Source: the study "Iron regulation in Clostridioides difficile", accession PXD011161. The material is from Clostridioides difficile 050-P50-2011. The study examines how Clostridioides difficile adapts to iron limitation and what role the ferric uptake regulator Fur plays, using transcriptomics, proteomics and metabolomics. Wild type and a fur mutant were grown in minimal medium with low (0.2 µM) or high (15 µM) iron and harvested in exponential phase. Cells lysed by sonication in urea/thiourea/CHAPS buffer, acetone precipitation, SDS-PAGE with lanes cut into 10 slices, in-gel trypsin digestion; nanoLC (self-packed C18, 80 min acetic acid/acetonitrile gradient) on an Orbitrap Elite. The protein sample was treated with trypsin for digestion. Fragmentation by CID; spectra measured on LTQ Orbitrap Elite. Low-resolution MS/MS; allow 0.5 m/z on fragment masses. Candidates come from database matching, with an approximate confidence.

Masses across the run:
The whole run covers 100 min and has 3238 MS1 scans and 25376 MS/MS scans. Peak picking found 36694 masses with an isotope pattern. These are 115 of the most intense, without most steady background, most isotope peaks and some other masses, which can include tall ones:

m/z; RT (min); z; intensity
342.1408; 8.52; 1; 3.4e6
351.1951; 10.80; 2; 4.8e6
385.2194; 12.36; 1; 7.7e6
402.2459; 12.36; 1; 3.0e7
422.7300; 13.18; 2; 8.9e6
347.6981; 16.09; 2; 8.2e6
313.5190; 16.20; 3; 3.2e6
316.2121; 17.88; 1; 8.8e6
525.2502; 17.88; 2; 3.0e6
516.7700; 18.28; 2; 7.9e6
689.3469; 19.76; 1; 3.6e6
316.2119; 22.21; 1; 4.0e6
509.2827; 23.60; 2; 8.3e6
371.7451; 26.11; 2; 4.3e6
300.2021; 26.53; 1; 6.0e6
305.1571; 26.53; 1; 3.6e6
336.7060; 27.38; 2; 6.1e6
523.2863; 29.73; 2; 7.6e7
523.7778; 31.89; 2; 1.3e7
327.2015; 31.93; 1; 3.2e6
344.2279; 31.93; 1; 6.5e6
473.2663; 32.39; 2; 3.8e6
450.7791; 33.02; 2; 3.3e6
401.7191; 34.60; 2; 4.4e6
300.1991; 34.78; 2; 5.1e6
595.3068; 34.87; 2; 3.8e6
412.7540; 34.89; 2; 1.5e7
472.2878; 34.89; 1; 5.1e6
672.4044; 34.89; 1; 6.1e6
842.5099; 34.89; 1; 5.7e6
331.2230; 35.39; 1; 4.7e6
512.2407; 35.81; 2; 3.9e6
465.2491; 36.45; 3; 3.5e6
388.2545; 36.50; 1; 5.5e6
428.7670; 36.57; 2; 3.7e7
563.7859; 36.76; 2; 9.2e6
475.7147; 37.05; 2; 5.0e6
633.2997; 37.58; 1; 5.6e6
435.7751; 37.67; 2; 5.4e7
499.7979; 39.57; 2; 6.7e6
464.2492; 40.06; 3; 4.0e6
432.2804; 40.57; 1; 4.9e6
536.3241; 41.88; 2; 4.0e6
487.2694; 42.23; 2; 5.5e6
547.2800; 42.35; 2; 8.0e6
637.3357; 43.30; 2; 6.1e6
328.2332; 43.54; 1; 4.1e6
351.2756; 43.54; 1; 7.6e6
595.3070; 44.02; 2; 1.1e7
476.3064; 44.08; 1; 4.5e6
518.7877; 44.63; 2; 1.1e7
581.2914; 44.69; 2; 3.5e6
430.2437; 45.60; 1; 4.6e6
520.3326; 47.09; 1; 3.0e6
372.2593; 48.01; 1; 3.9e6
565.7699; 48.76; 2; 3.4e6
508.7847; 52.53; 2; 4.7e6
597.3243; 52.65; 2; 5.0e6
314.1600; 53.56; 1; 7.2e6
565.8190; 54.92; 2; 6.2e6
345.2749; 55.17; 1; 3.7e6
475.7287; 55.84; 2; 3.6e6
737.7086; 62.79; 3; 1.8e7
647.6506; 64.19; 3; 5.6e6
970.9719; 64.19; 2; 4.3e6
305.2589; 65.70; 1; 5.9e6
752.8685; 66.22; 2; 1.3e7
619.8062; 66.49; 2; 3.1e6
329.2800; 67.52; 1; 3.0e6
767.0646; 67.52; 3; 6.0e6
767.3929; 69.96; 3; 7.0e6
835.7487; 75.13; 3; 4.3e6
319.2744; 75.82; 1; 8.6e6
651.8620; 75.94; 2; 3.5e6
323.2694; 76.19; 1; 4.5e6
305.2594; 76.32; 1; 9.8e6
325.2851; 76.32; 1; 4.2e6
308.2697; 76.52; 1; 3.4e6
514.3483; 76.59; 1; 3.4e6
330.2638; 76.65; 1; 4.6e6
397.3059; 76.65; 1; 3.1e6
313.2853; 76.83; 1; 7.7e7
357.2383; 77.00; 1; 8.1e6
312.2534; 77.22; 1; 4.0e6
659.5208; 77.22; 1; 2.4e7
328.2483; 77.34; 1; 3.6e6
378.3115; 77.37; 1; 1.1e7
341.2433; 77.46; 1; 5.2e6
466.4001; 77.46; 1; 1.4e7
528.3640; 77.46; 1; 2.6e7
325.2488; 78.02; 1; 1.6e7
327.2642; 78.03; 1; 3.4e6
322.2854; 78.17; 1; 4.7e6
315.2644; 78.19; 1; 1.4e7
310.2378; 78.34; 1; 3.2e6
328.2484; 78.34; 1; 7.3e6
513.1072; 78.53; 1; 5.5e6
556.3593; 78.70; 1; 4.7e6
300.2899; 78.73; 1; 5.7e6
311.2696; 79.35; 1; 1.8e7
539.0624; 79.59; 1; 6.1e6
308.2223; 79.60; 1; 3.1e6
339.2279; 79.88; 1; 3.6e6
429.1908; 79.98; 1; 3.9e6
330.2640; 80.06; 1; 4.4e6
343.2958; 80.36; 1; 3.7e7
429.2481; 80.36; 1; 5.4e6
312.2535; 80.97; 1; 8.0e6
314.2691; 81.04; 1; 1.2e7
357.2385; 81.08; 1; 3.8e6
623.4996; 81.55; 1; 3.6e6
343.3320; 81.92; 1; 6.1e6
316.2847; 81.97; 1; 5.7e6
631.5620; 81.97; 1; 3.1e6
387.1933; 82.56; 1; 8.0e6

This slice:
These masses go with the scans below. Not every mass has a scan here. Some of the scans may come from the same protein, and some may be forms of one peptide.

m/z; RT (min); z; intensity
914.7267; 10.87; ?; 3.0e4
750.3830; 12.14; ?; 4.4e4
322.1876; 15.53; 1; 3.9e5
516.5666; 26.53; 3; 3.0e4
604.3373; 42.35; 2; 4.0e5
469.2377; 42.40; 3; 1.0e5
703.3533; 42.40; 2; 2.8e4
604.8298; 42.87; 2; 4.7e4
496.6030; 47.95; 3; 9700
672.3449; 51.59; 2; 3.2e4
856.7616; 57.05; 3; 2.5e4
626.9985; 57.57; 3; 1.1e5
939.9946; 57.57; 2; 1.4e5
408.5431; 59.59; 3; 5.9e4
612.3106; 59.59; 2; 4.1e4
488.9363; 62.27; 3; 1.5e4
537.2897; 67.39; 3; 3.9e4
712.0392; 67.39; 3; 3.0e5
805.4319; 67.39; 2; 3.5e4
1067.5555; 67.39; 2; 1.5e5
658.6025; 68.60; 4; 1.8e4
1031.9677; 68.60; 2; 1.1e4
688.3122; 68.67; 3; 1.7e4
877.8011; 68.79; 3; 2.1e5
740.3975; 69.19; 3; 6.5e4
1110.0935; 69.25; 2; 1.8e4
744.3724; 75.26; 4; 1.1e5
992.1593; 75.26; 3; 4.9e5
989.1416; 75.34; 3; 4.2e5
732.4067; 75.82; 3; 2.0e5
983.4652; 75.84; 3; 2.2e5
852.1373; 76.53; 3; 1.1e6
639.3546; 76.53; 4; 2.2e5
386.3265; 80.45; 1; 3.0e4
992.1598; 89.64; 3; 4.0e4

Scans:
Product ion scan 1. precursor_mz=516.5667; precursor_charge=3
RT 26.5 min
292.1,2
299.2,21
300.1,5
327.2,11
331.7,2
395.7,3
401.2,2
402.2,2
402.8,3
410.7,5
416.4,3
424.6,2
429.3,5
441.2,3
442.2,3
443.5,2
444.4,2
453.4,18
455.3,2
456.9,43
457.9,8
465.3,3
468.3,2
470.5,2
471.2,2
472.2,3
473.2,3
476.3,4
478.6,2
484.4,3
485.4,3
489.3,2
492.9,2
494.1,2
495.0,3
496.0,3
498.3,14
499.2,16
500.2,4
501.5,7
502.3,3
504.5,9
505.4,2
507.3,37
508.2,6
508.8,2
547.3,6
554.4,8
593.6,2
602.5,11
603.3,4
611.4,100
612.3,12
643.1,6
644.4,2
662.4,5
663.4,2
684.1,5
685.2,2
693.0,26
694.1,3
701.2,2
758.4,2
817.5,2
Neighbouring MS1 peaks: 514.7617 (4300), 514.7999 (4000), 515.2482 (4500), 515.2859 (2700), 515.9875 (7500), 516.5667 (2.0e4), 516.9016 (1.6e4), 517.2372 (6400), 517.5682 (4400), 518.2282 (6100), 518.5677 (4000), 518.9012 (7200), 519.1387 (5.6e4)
What each peak is: y4+ (476.3), y5+ (547.3), y6+ (662.4), y6++ (331.7), y8++ (453.4), y10++ (554.4), y11++ (611.4), y12++ (693.0), b2+ (327.2), b3+ (441.2), y11-H2O++ (602.5), a2+ (299.2), y6+ iso1 (663.4)
Best match: YYNSDDKN[+0.9840]AITDK
Estimated confidence: 0.99
Protein: Precursor of the S-layer proteins (slpA, Q183M8)

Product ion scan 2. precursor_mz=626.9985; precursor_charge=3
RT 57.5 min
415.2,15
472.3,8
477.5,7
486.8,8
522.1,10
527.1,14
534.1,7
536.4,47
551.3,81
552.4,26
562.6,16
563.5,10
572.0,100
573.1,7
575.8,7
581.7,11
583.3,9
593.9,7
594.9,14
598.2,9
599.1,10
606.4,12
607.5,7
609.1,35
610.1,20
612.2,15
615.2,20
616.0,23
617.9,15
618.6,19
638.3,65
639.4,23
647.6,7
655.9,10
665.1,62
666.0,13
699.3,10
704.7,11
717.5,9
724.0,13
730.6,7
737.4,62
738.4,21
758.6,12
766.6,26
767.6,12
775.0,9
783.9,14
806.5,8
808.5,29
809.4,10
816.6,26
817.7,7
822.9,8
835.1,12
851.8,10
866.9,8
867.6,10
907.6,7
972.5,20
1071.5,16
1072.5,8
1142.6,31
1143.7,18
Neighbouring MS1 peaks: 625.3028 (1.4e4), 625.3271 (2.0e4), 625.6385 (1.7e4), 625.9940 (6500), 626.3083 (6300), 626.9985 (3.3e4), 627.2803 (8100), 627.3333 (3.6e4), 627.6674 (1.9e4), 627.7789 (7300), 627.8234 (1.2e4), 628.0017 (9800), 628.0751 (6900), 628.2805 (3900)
What each peak is: y5+ (551.3), y6+ (638.3), y7+ (737.4), y8+ (808.5), y9+ (907.6), y12++ (581.7), y15++ (704.7), y17++ (783.9), b4+ (415.2), b5+ (472.3), b11+ (972.5), b11++ (486.8), b12+ (1071.5), b12++ (536.4), b13+ (1142.6), b13++ (572.0), b15++ (665.1), b18++ (816.6), b19++ (866.9), b8-H2O+ (699.3), b15-H2O++ (655.9), y5+ iso1 (552.4), y6+ iso1 (639.4), y7+ iso1 (738.4), y8+ iso1 (809.4), b12+ iso1 (1072.5), b13+ iso1 (1143.7)
Best match: VDVTGGSTPSAVAVSGFVTK
Estimated confidence: 0.99
Protein: Precursor of the S-layer proteins (slpA, Q183M8)

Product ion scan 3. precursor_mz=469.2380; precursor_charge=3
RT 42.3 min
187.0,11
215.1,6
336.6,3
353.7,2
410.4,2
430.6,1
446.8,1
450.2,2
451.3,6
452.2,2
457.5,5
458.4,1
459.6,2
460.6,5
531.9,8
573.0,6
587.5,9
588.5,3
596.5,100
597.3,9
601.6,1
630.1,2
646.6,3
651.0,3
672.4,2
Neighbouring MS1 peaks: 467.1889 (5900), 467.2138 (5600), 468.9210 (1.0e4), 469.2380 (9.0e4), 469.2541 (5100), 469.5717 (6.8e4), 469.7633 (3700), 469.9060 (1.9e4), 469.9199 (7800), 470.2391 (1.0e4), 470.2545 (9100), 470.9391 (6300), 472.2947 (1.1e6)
What each peak is: y6++ (353.7), y7++ (410.4), y9++ (531.9), y10++ (596.5), b2+ (215.1), a2+ (187.0), b5+ or y10-H2O++ (587.5)
Best match: DVENELKNM[+15.9949]GLK
Estimated confidence: 0.99
Protein: Precursor of the S-layer proteins (slpA, Q183M8)

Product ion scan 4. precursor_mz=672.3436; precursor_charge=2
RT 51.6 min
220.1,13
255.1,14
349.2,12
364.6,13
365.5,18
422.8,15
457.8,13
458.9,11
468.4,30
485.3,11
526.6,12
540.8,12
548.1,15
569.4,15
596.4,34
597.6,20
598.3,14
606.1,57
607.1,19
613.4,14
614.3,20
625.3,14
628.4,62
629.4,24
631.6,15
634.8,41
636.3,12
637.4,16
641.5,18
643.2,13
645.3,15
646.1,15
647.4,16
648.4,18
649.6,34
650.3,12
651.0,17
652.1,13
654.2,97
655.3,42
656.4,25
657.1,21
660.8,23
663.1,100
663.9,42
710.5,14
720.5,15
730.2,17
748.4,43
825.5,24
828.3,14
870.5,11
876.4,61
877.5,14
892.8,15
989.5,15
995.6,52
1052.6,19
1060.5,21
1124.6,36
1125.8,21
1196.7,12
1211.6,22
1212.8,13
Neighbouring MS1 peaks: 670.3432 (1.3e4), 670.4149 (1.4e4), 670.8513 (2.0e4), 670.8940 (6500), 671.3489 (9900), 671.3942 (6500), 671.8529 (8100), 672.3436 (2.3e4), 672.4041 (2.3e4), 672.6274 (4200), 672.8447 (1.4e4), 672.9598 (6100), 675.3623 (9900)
What each peak is: y2+ (220.1), y3+ (349.2), y7+ (748.4), y8+ (876.4), y9+ (989.5), y10+ (1060.5), b5+ (468.4), b6+ (596.4), b7+ (710.5), b8+ (825.5), b10+ (995.6), b11+ (1124.6), b12+ (1211.6), prec-H2O++ (663.1), y8+ iso1 (877.5), b12+ iso1 (1212.8)
Best match: AIVALQNDGIESN
Estimated confidence: 0.99
Protein: Precursor of the S-layer proteins (slpA, Q183M8)

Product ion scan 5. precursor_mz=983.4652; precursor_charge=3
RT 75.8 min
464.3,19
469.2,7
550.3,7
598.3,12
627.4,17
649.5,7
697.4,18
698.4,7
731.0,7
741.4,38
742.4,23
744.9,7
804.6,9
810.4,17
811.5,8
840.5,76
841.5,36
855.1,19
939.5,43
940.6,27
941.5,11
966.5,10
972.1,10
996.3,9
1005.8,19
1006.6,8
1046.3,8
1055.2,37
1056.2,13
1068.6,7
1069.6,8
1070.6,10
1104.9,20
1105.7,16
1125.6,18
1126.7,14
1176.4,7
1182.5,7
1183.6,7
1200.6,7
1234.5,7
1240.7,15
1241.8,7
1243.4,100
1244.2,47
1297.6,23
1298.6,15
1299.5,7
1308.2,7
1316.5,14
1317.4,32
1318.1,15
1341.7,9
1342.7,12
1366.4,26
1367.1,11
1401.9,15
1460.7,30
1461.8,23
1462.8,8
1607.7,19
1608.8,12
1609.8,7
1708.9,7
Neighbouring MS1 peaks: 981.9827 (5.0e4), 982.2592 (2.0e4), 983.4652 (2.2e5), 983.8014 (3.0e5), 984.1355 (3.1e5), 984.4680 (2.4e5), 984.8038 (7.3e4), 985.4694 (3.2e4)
What each peak is: y4+ (464.3), y5+ (627.4), y6+ (741.4), y7+ (840.5), y8+ (939.5), y9+ (1068.6), y10+ (1125.6), y11+ (1240.7), y12+ (1341.7), y13++ (744.9), y20++ (1176.4), b5+ (469.2), b6+ (598.3), b7+ (697.4), b8+ (810.4), b11+ (1182.5), b12+ (1297.6), b12++ (649.5), b13+ (1460.7), b13++ (731.0), b14+ (1607.7), b14++ (804.6), b15+ (1708.9), b15++ (855.1), b19++ (1055.2), b20++ (1104.9), b22++ (1243.4), b23++ (1316.5), b24++ (1366.4), b25++ (1401.9), b18++ or y17++ (1005.8), b7+ iso1 (698.4), y6+ iso1 (742.4), b8+ iso1 (811.5), y7+ iso1 (841.5), y8+ iso1 (940.6), b11+ iso1 (1183.6), y11+ iso1 (1241.8), b12+ iso1 (1298.6), b13+ iso1 (1461.8), b14+ iso1 (1608.8)
Best match: [-17.0265]-QATNAEVLKEDDYFTDGEVVNYFVAK
Estimated confidence: 0.99
Protein: Precursor of the S-layer proteins (slpA, Q183M8)

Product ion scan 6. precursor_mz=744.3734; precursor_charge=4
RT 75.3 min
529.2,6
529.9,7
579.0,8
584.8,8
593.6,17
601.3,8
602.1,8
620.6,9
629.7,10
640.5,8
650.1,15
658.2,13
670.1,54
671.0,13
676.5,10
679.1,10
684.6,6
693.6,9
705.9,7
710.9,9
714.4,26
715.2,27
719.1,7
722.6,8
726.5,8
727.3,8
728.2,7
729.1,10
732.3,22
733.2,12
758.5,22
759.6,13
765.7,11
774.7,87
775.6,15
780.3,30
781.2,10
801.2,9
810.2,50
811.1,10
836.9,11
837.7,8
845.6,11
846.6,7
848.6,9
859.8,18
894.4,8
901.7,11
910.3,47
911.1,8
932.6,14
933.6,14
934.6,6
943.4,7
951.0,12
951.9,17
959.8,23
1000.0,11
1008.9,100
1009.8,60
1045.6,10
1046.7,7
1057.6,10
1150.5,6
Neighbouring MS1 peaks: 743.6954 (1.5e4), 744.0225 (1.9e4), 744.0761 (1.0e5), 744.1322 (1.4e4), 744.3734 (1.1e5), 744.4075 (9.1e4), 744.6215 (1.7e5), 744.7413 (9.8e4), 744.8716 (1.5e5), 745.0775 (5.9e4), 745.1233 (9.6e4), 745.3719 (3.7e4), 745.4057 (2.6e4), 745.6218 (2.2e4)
What each peak is: y6+ (676.5), y8+ (848.6), y14++ (774.7), y15++ (810.2), y16++ (859.8), y17++ (910.3), y18++ (959.8), y19++ (1008.9), b13++ (714.4)
Best match: TYNNTYSNVVTVAGEDRIETAIELSSK
Estimated confidence: 0.90
Protein: Precursor of the S-layer proteins (slpA, Q183M8)

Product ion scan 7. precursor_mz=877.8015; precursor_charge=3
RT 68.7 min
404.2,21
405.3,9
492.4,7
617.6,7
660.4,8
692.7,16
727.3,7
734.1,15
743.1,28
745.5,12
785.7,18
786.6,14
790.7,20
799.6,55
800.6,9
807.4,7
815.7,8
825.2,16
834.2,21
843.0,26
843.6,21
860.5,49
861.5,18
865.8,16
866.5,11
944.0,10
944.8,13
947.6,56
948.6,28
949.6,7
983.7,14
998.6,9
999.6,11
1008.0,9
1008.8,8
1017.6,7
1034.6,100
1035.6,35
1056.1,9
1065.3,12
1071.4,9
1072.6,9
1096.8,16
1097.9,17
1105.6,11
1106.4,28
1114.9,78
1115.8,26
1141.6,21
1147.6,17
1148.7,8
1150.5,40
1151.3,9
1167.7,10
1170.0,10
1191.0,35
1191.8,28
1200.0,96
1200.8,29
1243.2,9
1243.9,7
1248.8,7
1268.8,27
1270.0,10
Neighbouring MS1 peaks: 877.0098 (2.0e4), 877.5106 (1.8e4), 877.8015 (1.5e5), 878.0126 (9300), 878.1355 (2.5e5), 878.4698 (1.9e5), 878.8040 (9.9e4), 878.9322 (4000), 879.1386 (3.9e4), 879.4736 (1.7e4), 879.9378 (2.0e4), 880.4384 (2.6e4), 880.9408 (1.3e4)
What each peak is: y4+ (404.2), y6+ (617.6), y7+ (745.5), y8+ (860.5), y9+ (947.6), y10+ (1034.6), y11+ (1147.6), y12+ (1248.8), y16++ (825.2), b6+ (660.4), b9+ (983.7), b10+ (1096.8), b11+ (1167.7), b12+ (1268.8), b13++ (692.7), b14++ (743.1), b15++ (799.6), b16++ (843.0), b18++ (944.0), b19++ (1008.0), b20++ (1065.3), b21++ (1114.9), b22++ (1150.5), b23++ (1200.0), y7-H2O+ (727.3), y10-NH3+ (1017.6), b14-H2O++ (734.1), b20-H2O++ (1056.1), y8+ iso1 (861.5), y9+ iso1 (948.6), y10+ iso1 (1035.6), y11+ iso1 (1148.7), b12+ iso1 (1270.0)
Best match: FKESPAPIILATDTLSSDQNVAVSK
Estimated confidence: 0.99
Protein: Precursor of the S-layer proteins (slpA, Q183M8)

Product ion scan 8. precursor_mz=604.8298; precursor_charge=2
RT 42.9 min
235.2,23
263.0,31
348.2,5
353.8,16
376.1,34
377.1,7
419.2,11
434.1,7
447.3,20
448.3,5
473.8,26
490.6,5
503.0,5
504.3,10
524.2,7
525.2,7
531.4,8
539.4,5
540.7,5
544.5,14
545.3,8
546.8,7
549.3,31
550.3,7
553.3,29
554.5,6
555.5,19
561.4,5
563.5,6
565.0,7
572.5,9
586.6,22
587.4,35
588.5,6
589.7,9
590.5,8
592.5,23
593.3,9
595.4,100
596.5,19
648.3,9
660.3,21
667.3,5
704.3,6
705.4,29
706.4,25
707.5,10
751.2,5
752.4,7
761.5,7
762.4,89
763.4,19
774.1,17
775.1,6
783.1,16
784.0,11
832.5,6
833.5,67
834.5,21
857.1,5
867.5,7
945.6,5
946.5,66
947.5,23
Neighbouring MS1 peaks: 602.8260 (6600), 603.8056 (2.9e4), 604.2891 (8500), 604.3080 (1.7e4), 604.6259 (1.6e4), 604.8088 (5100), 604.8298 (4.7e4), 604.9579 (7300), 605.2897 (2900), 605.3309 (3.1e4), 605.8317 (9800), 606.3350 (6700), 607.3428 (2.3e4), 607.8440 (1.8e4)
What each peak is: y5+ (549.3), y6+ (648.3), y7+ (705.4), y8+ (762.4), y9+ (833.5), y10+ (946.5), y10++ (473.8), y11++ (555.5), b2+ (263.0), b3+ (376.1), b4+ (447.3), b5+ (504.3), b6+ (561.4), b7+ (660.3), a2+ (235.2), a3+ (348.2), a4+ (419.2), prec-H2O++ (595.4), b3+ iso1 (377.1), b4+ iso1 (448.3), y5+ iso1 (550.3), y8+ iso1 (763.4), y9+ iso1 (834.5), y10+ iso1 (947.5)
Best match: VYLAGGVN[+0.9840]SISK
Estimated confidence: 0.85
Close rivals: something else (prob. 0.15)
Protein: Precursor of the S-layer proteins (slpA, Q183M8)

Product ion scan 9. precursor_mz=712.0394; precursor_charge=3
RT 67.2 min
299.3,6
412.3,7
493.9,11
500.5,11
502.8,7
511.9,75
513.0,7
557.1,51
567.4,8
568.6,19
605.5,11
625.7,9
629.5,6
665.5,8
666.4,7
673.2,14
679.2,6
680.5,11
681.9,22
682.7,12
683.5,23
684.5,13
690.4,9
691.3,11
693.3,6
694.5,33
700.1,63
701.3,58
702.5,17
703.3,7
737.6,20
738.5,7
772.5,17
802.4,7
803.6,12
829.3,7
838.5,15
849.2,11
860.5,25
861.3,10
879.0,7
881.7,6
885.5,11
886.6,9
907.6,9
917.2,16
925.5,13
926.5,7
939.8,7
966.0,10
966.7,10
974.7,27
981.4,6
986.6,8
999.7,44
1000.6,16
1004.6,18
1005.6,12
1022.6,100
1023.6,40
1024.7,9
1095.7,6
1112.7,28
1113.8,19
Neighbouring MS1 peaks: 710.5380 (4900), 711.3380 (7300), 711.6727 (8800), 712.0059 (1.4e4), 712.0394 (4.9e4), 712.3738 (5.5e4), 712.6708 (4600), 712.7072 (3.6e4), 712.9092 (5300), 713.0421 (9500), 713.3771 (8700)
What each peak is: y5+ (567.4), y6+ (680.5), y7+ (737.6), y8+ (838.5), y9+ (925.5), y10+ (1022.6), y10++ (511.9), y11++ (568.6), y12++ (625.7), y13++ (681.9), y16++ (802.4), b9+ (772.5), b10+ (885.5), b11+ (999.7), b11++ (500.5), b12+ (1112.7), b12++ (557.1), b13++ (605.5), b18++ (849.2), b20++ (966.0), y9-H2O+ (907.6), y10-H2O+ (1004.6), b12-NH3+ (1095.7), y7+ iso1 (738.5), y9+ iso1 (926.5), b11+ iso1 (1000.6), y10-H2O+ iso1 (1005.6), y10+ iso1 (1023.6), b12+ iso1 (1113.8)
Best match: VGDSTAGIAINLPSTGLEYAGK
Estimated confidence: 0.99
Protein: Precursor of the S-layer proteins (slpA, Q183M8)

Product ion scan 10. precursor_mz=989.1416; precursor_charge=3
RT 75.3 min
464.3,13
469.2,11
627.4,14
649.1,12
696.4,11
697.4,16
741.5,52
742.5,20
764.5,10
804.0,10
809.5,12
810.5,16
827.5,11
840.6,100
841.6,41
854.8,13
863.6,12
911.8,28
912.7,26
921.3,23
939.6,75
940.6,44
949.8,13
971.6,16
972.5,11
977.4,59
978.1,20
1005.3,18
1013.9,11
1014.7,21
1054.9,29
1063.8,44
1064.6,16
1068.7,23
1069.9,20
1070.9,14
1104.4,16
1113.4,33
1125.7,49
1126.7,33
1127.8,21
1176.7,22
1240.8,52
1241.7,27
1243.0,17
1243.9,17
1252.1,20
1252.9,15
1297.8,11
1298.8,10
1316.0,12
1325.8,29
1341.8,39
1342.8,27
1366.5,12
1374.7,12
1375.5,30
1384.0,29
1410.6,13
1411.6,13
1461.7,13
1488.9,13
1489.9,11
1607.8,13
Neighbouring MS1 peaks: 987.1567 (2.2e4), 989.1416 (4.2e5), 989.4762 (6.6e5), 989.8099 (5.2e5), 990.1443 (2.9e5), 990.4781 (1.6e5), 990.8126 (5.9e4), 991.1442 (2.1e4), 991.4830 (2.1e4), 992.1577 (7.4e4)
Against scan 5, this peptide measures about 17.03 Da heavier. Recurring here: scan 5's y4+, y5+, y6+, y7+, y8+, y9+, y10+ and y12+. Moved by the same mass, divided by the ion's charge: that scan's b8+ to 827.5, b15++ to 863.6, b19++ to 1063.8, b20++ to 1113.4.
What each peak is: y4+ (464.3), y5+ (627.4), y6+ (741.5), y7+ (840.6), y8+ (939.6), y9+ (1068.7), y10+ (1125.7), y12+ (1341.8), y13+ (1488.9), y24++ (1384.0), b8+ (827.5), b15++ (863.6), b16++ (921.3), b17++ (949.8), b18++ (1013.9), b19++ (1063.8), b20++ (1113.4), b7-H2O+ (696.4), b7-NH3+ (697.4), b8-H2O+ (809.5), b8-NH3+ (810.5), b12-NH3+ (1297.8), b14-NH3+ (1607.8), b14-H2O++ (804.0), y11+ or y21++ (1240.8), b24++ or y24-H2O++ (1374.7), y6+ iso1 (742.5), y7+ iso1 (841.6), y8+ iso1 (940.6), y9+ iso1 (1069.9), b12-NH3+ iso1 (1298.8), y12+ iso1 (1342.8), y13+ iso1 (1489.9)
Best match: QATNAEVLKEDDYFTDGEVVNYFVAK
Estimated confidence: 0.99
Protein: Precursor of the S-layer proteins (slpA, Q183M8)

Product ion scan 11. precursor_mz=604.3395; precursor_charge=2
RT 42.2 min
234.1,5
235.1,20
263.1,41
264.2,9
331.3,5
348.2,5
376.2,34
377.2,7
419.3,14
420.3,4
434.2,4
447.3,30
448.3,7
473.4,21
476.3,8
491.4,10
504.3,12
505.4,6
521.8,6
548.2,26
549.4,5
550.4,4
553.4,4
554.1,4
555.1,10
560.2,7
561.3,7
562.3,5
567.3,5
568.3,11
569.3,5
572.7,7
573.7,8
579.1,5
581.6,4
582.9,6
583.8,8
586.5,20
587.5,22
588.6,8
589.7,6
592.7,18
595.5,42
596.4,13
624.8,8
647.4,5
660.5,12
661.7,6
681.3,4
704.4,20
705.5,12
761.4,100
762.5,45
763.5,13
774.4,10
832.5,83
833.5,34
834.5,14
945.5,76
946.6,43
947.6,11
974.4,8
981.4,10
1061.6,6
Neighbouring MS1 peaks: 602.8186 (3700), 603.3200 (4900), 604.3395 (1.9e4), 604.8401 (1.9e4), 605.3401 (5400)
Relative to scan 8, the neutral mass is about 0.98 Da lighter. Shared peaks include scan 8's b2+, b3+, b4+, b5+, b6+, y10++ and y11++.
What each peak is: y2+ (234.1), y4+ (434.2), y5+ (548.2), y6+ (647.4), y7+ (704.4), y8+ (761.4), y9+ (832.5), y10+ (945.5), y10++ (473.4), y11++ (555.1), b2+ (263.1), b3+ (376.2), b4+ (447.3), b5+ (504.3), b6+ (561.3), b8+ (774.4), b10+ (974.4), b11+ (1061.6), a2+ (235.1), a3+ (348.2), a4+ (419.3), a5+ (476.3), prec-H2O++ (595.5), b3+ iso1 (377.2), b4+ iso1 (448.3), b5+ iso1 (505.4), y7+ iso1 (705.5), y8+ iso1 (762.5), y9+ iso1 (833.5), y10+ iso1 (946.6)
Best match: VYLAGGVNSISK
Estimated confidence: 0.99
Protein: Precursor of the S-layer proteins (slpA, Q183M8)

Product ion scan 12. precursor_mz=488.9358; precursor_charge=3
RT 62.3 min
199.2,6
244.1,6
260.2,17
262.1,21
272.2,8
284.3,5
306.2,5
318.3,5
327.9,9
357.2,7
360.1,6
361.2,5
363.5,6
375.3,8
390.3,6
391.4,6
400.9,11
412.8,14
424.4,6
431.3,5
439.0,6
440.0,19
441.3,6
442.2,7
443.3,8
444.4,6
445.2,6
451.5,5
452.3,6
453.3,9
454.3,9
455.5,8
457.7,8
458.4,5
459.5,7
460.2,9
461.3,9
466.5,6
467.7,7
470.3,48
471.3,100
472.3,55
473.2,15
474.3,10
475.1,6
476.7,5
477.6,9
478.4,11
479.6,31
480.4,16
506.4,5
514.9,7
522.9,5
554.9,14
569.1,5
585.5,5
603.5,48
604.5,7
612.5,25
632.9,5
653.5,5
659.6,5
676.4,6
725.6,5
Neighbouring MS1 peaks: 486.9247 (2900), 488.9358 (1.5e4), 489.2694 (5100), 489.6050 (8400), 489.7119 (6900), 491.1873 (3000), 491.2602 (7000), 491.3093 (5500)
What each peak is: y2+ (260.2), y3+ (375.3), y9++ (554.9), y10++ (612.5), b4+ (470.3), b10++ (603.5), b4-NH3+ (453.3)
Best match: LKDLKDYVDDLK
Estimated confidence: 0.90
Protein: Precursor of the S-layer proteins (slpA, Q183M8)

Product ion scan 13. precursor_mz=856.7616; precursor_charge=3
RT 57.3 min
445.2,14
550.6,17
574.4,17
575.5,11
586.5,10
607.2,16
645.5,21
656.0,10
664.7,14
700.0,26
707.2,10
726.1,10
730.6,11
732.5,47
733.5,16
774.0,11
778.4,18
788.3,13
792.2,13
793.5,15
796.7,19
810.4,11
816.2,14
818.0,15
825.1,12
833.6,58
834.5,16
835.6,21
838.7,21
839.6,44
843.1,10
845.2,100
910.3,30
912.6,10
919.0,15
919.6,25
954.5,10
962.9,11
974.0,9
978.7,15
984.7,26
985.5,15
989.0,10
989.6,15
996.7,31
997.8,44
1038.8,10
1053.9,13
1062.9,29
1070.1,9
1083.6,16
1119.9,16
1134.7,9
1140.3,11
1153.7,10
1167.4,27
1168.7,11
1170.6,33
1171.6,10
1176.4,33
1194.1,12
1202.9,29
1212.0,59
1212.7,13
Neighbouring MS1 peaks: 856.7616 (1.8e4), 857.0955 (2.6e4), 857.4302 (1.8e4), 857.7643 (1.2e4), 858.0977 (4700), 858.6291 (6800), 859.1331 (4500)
What each peak is: y5+ (574.4), y6+ (645.5), y7+ (732.5), y8+ (833.6), y9+ (996.7), y10+ (1083.6), y11+ (1170.6), b9+ (984.7), b10++ (550.6), b11+ (1212.7), b11++ (607.2), b12++ (664.7), b13++ (700.0), b17++ (919.0), b20++ (1062.9), b21++ (1119.9), b22++ (1176.4), b23++ (1212.0), b23-H2O++ (1202.9), y7+ iso1 (733.5), y8+ iso1 (834.5), b9+ iso1 (985.5), y11+ iso1 (1171.6)
Best match: VINAKEESIDIDASSYTSAENLAK
Estimated confidence: 0.99
Protein: Precursor of the S-layer proteins (slpA, Q183M8)

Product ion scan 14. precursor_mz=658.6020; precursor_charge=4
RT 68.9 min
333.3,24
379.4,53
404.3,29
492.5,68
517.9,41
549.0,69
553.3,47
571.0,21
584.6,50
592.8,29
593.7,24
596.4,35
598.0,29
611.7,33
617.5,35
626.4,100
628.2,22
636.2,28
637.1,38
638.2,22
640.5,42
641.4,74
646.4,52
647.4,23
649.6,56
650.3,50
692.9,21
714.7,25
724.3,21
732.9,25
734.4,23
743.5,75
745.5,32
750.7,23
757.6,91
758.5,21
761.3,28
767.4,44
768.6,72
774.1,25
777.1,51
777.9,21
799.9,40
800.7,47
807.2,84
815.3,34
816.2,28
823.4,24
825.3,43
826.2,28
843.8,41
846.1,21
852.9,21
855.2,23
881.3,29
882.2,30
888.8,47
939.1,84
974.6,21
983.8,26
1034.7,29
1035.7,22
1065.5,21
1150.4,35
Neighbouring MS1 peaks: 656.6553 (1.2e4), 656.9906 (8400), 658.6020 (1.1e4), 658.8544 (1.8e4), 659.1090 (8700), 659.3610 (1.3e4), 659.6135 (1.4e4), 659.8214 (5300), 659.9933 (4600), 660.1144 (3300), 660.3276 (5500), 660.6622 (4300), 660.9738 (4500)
The same neutral mass as scan 7, at another charge and at about the same time. The peaks in common include scan 7's b15++, b20++, b22++, y4+, y6+, y7+, y10+ and y16++.
What each peak is: y3+ (333.3), y4+ (404.3), y6+ (617.5), y7+ (745.5), y10+ (1034.7), y10++ (517.9), y14++ (732.9), y15++ (768.6), y16++ (825.3), y17++ (881.3), b7+ (757.6), b7++ (379.4), b10++ (549.0), b11++ (584.6), b15++ (799.9), b20++ (1065.5), b22++ (1150.4), b9++ or b4+ (492.5), b7+ iso1 (758.5), y10+ iso1 (1035.7)
Best match: FKESPAPIILATDTLSSDQNVAVSK
Estimated confidence: 0.99
Protein: Precursor of the S-layer proteins (slpA, Q183M8)

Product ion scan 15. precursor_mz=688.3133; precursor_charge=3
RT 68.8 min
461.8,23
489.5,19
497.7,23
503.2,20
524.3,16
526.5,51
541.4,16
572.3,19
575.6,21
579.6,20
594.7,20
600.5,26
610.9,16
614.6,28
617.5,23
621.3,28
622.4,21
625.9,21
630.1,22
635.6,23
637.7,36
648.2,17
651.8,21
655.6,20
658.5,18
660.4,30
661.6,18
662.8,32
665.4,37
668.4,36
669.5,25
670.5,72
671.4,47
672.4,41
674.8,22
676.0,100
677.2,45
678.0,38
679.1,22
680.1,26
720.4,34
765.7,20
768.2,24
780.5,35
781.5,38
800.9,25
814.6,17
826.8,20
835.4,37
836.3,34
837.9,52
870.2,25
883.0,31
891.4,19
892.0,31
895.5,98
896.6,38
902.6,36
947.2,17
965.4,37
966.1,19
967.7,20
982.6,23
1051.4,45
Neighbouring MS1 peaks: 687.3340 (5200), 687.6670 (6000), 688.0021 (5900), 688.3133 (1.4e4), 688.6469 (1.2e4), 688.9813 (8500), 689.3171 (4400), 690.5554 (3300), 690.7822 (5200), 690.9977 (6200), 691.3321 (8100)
What each peak is: y4+ (503.2), y5+ (617.5), y6+ (780.5), y7+ (895.5), y9++ (541.4), y16++ (947.2), b6+ (621.3), b7+ (720.4), b8+ (835.4), b9+ (982.6), b10-H2O++ (526.5), y7+ iso1 (896.6)
Best match: LGDGDYVDFSVDYNLENK
Estimated confidence: 0.99
Protein: Precursor of the S-layer proteins (slpA, Q183M8)

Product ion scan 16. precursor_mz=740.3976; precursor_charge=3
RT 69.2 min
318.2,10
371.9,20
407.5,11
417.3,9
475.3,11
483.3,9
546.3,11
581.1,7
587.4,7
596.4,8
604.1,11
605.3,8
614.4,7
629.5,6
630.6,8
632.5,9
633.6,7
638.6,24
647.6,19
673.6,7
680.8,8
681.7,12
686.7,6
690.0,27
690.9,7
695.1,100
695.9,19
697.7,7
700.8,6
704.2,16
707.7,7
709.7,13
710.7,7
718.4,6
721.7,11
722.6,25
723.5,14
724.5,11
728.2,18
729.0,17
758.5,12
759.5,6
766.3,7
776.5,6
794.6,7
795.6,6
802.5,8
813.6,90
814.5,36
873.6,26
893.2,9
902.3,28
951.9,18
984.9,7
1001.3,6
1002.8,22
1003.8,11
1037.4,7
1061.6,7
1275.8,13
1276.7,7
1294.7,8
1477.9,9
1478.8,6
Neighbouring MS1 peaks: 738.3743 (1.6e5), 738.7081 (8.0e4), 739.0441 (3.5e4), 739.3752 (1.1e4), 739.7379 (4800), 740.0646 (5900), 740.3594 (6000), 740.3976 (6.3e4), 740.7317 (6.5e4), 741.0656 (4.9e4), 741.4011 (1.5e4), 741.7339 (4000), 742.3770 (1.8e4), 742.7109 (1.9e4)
What each peak is: y4+ (475.3), y5+ (546.3), y7++ (371.9), y8+ (813.6), y8++ (407.5), y11++ (581.1), y14++ (709.7), y15++ (766.3), y16++ (794.6), y19++ (902.3), y20++ (951.9), y21++ (1001.3), b3+ (318.2), b4+ (417.3), b7+ (632.5), b9+ (802.5), b13++ (604.1), b14++ (647.6), b15++ (704.2), b16+ (1477.9), b22++ (1037.4), y19-H2O++ (893.2), b7-H2O+ (614.4), b14-H2O++ (638.6), b15-H2O++ (695.1), y18++ or b10+ (873.6), y8+ iso1 (814.5), b16+ iso1 (1478.8)
Best match: AFVVGGTGLADAM[+15.9949]SIAPVASQLK
Estimated confidence: 0.99
Protein: Precursor of the S-layer proteins (slpA, Q183M8)

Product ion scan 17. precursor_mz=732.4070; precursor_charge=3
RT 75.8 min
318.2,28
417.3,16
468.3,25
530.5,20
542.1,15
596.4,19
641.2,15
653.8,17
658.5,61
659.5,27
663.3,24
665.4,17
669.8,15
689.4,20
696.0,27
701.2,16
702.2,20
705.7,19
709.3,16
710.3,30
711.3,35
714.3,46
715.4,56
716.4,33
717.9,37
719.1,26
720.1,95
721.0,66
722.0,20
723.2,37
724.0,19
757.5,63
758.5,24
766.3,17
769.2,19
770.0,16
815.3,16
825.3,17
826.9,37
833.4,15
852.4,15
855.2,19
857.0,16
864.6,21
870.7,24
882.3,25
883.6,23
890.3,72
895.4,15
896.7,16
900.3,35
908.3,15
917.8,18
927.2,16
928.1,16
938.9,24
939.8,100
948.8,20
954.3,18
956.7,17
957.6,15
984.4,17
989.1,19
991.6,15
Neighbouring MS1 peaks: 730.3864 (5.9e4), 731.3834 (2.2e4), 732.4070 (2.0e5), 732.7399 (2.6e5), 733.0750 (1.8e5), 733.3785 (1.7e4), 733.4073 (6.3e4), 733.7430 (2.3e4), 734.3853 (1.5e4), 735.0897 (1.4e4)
Compared with scan 4, the neutral mass is about 851.53 Da heavier. Recurring here: that scan's b5+, b6+ and b8+.
What each peak is: y3+ (318.2), y4+ (417.3), y5+ (530.5), y6+ (658.5), y7+ (757.5), y8+ (870.7), y18++ (956.7), b5+ (468.3), b6+ (596.4), b8+ (825.3), b9+ (882.3), b13++ (663.3), b14++ (720.1), b16++ (833.4), b17++ (890.3), b18++ (939.8), y6+ iso1 (659.5), y7+ iso1 (758.5)
Best match: AIVALQNDGIESNLVQLVNGK
Estimated confidence: 0.99
Protein: Precursor of the S-layer proteins (slpA, Q183M8)

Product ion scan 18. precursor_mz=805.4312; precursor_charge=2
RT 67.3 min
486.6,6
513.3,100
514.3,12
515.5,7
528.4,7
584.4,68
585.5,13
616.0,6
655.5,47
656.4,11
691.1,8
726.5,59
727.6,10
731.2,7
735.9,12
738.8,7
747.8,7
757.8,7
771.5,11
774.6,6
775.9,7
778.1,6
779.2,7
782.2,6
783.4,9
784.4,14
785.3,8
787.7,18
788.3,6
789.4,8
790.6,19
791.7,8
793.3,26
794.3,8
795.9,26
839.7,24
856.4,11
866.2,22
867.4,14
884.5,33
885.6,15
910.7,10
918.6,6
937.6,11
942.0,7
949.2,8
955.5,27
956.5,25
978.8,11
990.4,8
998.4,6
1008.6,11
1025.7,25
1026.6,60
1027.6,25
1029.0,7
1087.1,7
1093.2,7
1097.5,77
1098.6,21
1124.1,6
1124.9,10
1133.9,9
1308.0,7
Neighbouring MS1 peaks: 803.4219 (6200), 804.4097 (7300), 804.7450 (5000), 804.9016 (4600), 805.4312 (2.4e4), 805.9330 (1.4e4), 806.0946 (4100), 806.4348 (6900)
What each peak is: y5+ (513.3), y6+ (584.4), y7+ (655.5), y8+ (726.5), y9+ (839.7), y10+ (910.7), y11+ (1025.7), b7+ (771.5), b8+ (884.5), b9+ (955.5), b10+ (1026.6), b11+ (1097.5), b9-H2O+ (937.6), b10-H2O+ or y11-NH3+ (1008.6), y5+ iso1 (514.3), y7+ iso1 (656.4), y8+ iso1 (727.6), b8+ iso1 (885.6), b10+ iso1 (1027.6), b11+ iso1 (1098.6)
Best match: EDQLVDALAAAPIAGR
Estimated confidence: 0.99
Protein: Precursor of the S-layer proteins (slpA, Q183M8)

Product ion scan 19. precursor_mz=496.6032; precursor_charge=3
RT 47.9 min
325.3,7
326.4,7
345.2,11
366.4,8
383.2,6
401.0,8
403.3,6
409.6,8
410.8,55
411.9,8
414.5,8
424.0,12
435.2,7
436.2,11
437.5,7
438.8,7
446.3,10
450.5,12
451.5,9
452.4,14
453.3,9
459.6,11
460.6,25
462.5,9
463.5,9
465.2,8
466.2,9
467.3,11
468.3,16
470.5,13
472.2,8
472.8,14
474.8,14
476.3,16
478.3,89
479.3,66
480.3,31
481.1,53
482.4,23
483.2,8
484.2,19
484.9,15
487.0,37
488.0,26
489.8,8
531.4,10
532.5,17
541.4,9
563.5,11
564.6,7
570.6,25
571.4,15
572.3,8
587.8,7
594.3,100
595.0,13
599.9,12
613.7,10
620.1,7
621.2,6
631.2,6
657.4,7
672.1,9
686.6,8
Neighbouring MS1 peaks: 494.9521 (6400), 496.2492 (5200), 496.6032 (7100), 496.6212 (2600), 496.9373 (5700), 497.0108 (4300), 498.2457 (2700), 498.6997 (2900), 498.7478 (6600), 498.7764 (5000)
What each peak is: y5+ (531.4), y7++ (366.4), y8++ (424.0)
Best match: IITN[+0.9840]QADAEAIVTK
Estimated confidence: 0.20
Close rivals: IITNQ[+0.9840]ADAEAIVTK (prob. 0.10); something else (prob. 0.70)
Protein: Precursor of the S-layer proteins (slpA, Q183M8), if the peptide is right

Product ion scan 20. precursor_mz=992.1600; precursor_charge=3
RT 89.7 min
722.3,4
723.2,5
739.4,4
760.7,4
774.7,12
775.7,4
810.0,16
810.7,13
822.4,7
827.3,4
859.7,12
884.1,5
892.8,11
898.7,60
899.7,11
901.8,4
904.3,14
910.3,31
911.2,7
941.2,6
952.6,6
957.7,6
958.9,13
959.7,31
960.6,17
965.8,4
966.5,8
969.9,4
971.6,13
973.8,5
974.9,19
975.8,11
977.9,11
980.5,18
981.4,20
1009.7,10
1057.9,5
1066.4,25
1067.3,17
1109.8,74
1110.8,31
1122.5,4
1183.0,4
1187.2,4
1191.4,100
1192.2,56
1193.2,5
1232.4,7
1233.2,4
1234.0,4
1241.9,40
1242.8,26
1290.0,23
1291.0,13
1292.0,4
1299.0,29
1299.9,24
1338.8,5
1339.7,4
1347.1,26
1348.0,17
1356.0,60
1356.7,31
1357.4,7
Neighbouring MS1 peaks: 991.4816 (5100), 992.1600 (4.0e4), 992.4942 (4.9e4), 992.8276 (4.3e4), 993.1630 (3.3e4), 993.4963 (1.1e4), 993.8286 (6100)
The same neutral mass as scan 6, in a different charge state, but 14 min later. Recurring here: scan 6's y14++, y15++, y16++, y17++ and y18++.
What each peak is: y14++ (774.7), y15++ (810.0), y16++ (859.7), y17++ (910.3), y18++ (959.7), y20++ (1066.4), y21++ (1109.8), y22++ (1191.4), y23++ (1241.9), y24++ (1299.0), y25++ (1356.0), y25+++ (904.3), b12+ (1356.7), b7-NH3+ (827.3)
Best match: TYNNTYSNVVTVAGEDRIETAIELSSK
Estimated confidence: 0.99
Protein: Precursor of the S-layer proteins (slpA, Q183M8)

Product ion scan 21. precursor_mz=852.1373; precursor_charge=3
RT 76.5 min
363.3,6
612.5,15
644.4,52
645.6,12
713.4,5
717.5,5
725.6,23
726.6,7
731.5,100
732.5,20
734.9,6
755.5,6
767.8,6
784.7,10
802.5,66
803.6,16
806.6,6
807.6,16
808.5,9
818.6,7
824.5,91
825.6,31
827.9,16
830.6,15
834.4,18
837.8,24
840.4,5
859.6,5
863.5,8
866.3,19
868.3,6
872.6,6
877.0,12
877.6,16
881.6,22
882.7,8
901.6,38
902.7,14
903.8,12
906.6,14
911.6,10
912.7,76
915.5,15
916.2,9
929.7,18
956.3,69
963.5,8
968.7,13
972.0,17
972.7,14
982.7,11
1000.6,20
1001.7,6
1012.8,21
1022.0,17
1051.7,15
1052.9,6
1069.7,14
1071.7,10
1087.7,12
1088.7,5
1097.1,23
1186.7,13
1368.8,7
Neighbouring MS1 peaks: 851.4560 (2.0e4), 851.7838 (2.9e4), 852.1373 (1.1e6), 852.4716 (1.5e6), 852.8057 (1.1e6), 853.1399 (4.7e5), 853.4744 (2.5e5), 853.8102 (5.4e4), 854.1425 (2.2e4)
What each peak is: y3+ (363.3), y6+ (644.4), y7+ (731.5), y8+ (802.5), y9+ (901.6), y11+ (1071.7), y12+ (1186.7), y17++ (837.8), y18++ (866.3), y19++ (915.5), y20++ (972.0), y21++ (1022.0), b6+ (612.5), b7+ (725.6), b8+ (824.5), b9+ (881.6), b10+ (968.7), b11+ (1069.7), b14+ (1368.8), b17++ (827.9), b18++ (877.0), b19++ (912.7), b20++ (956.3), b23++ (1097.1), y7-H2O+ (713.4), y19-H2O++ (906.6), y21-H2O++ (1012.8), b8-H2O+ (806.6), b8-NH3+ (807.6), b9-H2O+ (863.5), b11-H2O+ (1051.7), b17-H2O++ (818.6), b18-H2O++ (868.3), b23-H2O++ (1087.7), y6+ iso1 (645.6), b7+ iso1 (726.6), y7+ iso1 (732.5), y8+ iso1 (803.6), b8-NH3+ iso1 (808.5), b8+ iso1 (825.6), b9+ iso1 (882.7), y9+ iso1 (902.7), b11-H2O+ iso1 (1052.9)
Best match: AVNDIVLVGSTSIVDGLVASPLASEK
Estimated confidence: 0.99
Protein: Precursor of the S-layer proteins (slpA, Q183M8)

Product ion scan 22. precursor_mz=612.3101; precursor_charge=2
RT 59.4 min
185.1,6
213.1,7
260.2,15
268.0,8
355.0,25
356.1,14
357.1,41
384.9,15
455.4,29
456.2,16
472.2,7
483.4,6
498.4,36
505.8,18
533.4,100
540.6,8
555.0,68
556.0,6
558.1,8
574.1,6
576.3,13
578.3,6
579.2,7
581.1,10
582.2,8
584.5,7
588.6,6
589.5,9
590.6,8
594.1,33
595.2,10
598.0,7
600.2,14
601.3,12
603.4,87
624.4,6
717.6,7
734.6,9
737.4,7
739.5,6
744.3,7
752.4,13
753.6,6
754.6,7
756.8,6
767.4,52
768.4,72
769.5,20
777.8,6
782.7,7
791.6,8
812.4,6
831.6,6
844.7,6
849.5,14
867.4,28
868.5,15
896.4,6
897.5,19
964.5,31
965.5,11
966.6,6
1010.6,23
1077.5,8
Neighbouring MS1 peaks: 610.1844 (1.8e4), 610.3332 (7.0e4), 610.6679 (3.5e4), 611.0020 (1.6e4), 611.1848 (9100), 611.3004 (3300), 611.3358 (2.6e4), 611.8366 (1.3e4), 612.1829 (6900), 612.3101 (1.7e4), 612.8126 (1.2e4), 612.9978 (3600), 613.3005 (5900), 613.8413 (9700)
What each peak is: y2+ (260.2), y5+ (589.5), y6+ (752.4), y7+ (867.4), y8++ (498.4), y9++ (555.0), b3+ (357.1), b7+ (849.5), b8+ (964.5), b9+ (1077.5), b4-NH3+ (455.4), prec-H2O++ (603.4), y6+ iso1 (753.6), y7+ iso1 (868.5), b8+ iso1 (965.5)
Best match: DLKDYVDDLK
Estimated confidence: 0.99
Protein: Precursor of the S-layer proteins (slpA, Q183M8)

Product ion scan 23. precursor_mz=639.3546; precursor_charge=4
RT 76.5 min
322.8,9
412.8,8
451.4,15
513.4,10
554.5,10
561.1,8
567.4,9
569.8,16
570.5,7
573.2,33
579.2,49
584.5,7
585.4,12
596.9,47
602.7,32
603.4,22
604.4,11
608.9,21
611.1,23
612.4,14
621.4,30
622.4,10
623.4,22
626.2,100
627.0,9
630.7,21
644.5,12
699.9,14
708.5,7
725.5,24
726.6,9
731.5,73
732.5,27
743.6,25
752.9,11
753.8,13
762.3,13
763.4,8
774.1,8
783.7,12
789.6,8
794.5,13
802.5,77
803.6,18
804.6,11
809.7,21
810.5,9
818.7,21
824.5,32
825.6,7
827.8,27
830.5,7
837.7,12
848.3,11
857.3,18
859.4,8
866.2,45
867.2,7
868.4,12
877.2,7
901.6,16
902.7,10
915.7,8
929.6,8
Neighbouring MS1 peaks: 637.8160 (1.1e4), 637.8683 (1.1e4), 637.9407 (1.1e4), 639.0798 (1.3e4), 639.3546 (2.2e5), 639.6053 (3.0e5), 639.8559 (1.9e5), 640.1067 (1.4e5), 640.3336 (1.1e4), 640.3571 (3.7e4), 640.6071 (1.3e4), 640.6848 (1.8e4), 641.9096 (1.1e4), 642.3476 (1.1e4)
The same neutral mass as scan 21, in a different charge state and at about the same time. The peaks in common include scan 21's b18++, y6+, y7+, y8+, y9+, y17++, y18++ and y19++.
What each peak is: y6+ (644.5), y6++ (322.8), y7+ (731.5), y8+ (802.5), y9+ (901.6), y14++ (699.9), y15++ (743.6), y17++ (837.7), y18++ (866.2), y19++ (915.7), b5+ (513.4), b6+ (612.4), b7+ (725.5), b8+ (824.5), b17++ (827.8), b18++ (877.2), b7-NH3+ (708.5), b7+ iso1 (726.6), y7+ iso1 (732.5), y8+ iso1 (803.6), b8+ iso1 (825.6), y9+ iso1 (902.7)
Best match: AVNDIVLVGSTSIVDGLVASPLASEK
Estimated confidence: 0.90
Protein: Precursor of the S-layer proteins (slpA, Q183M8)

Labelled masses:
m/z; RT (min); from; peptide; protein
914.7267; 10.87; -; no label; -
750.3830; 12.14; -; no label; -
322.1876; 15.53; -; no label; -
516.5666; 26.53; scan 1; YYNSDDKN[+0.9840]AITDK; slpA
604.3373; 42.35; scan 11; VYLAGGVNSISK; slpA
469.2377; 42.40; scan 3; DVENELKNM[+15.9949]GLK; slpA
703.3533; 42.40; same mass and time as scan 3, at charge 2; DVENELKNM[+15.9949]GLK; slpA
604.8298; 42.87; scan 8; VYLAGGVN[+0.9840]SISK; slpA
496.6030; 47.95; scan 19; IITN[+0.9840]QADAEAIVTK (only a guess); slpA, if the peptide is right
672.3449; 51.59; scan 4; AIVALQNDGIESN; slpA
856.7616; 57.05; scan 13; VINAKEESIDIDASSYTSAENLAK; slpA
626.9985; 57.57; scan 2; VDVTGGSTPSAVAVSGFVTK; slpA
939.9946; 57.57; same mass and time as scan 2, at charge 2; VDVTGGSTPSAVAVSGFVTK; slpA
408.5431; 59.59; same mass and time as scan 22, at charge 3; DLKDYVDDLK; slpA
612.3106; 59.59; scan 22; DLKDYVDDLK; slpA
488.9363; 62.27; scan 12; LKDLKDYVDDLK; slpA
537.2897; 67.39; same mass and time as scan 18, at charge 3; EDQLVDALAAAPIAGR; slpA
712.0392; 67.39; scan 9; VGDSTAGIAINLPSTGLEYAGK; slpA
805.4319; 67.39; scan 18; EDQLVDALAAAPIAGR; slpA
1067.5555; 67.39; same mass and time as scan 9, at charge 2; VGDSTAGIAINLPSTGLEYAGK; slpA
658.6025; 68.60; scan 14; FKESPAPIILATDTLSSDQNVAVSK; slpA
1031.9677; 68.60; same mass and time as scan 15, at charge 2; LGDGDYVDFSVDYNLENK; slpA
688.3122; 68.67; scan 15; LGDGDYVDFSVDYNLENK; slpA
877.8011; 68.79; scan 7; FKESPAPIILATDTLSSDQNVAVSK; slpA
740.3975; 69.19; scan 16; AFVVGGTGLADAM[+15.9949]SIAPVASQLK; slpA
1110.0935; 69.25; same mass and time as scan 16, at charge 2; AFVVGGTGLADAM[+15.9949]SIAPVASQLK; slpA
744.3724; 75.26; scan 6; TYNNTYSNVVTVAGEDRIETAIELSSK; slpA
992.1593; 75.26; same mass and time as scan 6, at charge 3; TYNNTYSNVVTVAGEDRIETAIELSSK; slpA
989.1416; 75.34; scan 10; QATNAEVLKEDDYFTDGEVVNYFVAK; slpA
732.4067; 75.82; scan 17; AIVALQNDGIESNLVQLVNGK; slpA
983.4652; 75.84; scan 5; [-17.0265]-QATNAEVLKEDDYFTDGEVVNYFVAK; slpA
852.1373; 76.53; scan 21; AVNDIVLVGSTSIVDGLVASPLASEK; slpA
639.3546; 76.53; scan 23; AVNDIVLVGSTSIVDGLVASPLASEK; slpA
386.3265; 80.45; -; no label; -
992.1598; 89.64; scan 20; TYNNTYSNVVTVAGEDRIETAIELSSK; slpA

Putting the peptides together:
- Scans 1, 2, 3, 4, 5, 6, 7, 8, 9, 10, 11, 12, 13, 14, 15, 16, 17, 18, 20, 21, 22 and 23: 17 peptides of Precursor of the S-layer proteins (slpA, Q183M8). These scans cover residues 99-116, 204-225, 237-256, 271-294, 309-329, 366-443, 481-504, 531-553, 617-642 and 648-688 of its 719 residues. Scan 19 may belong here too.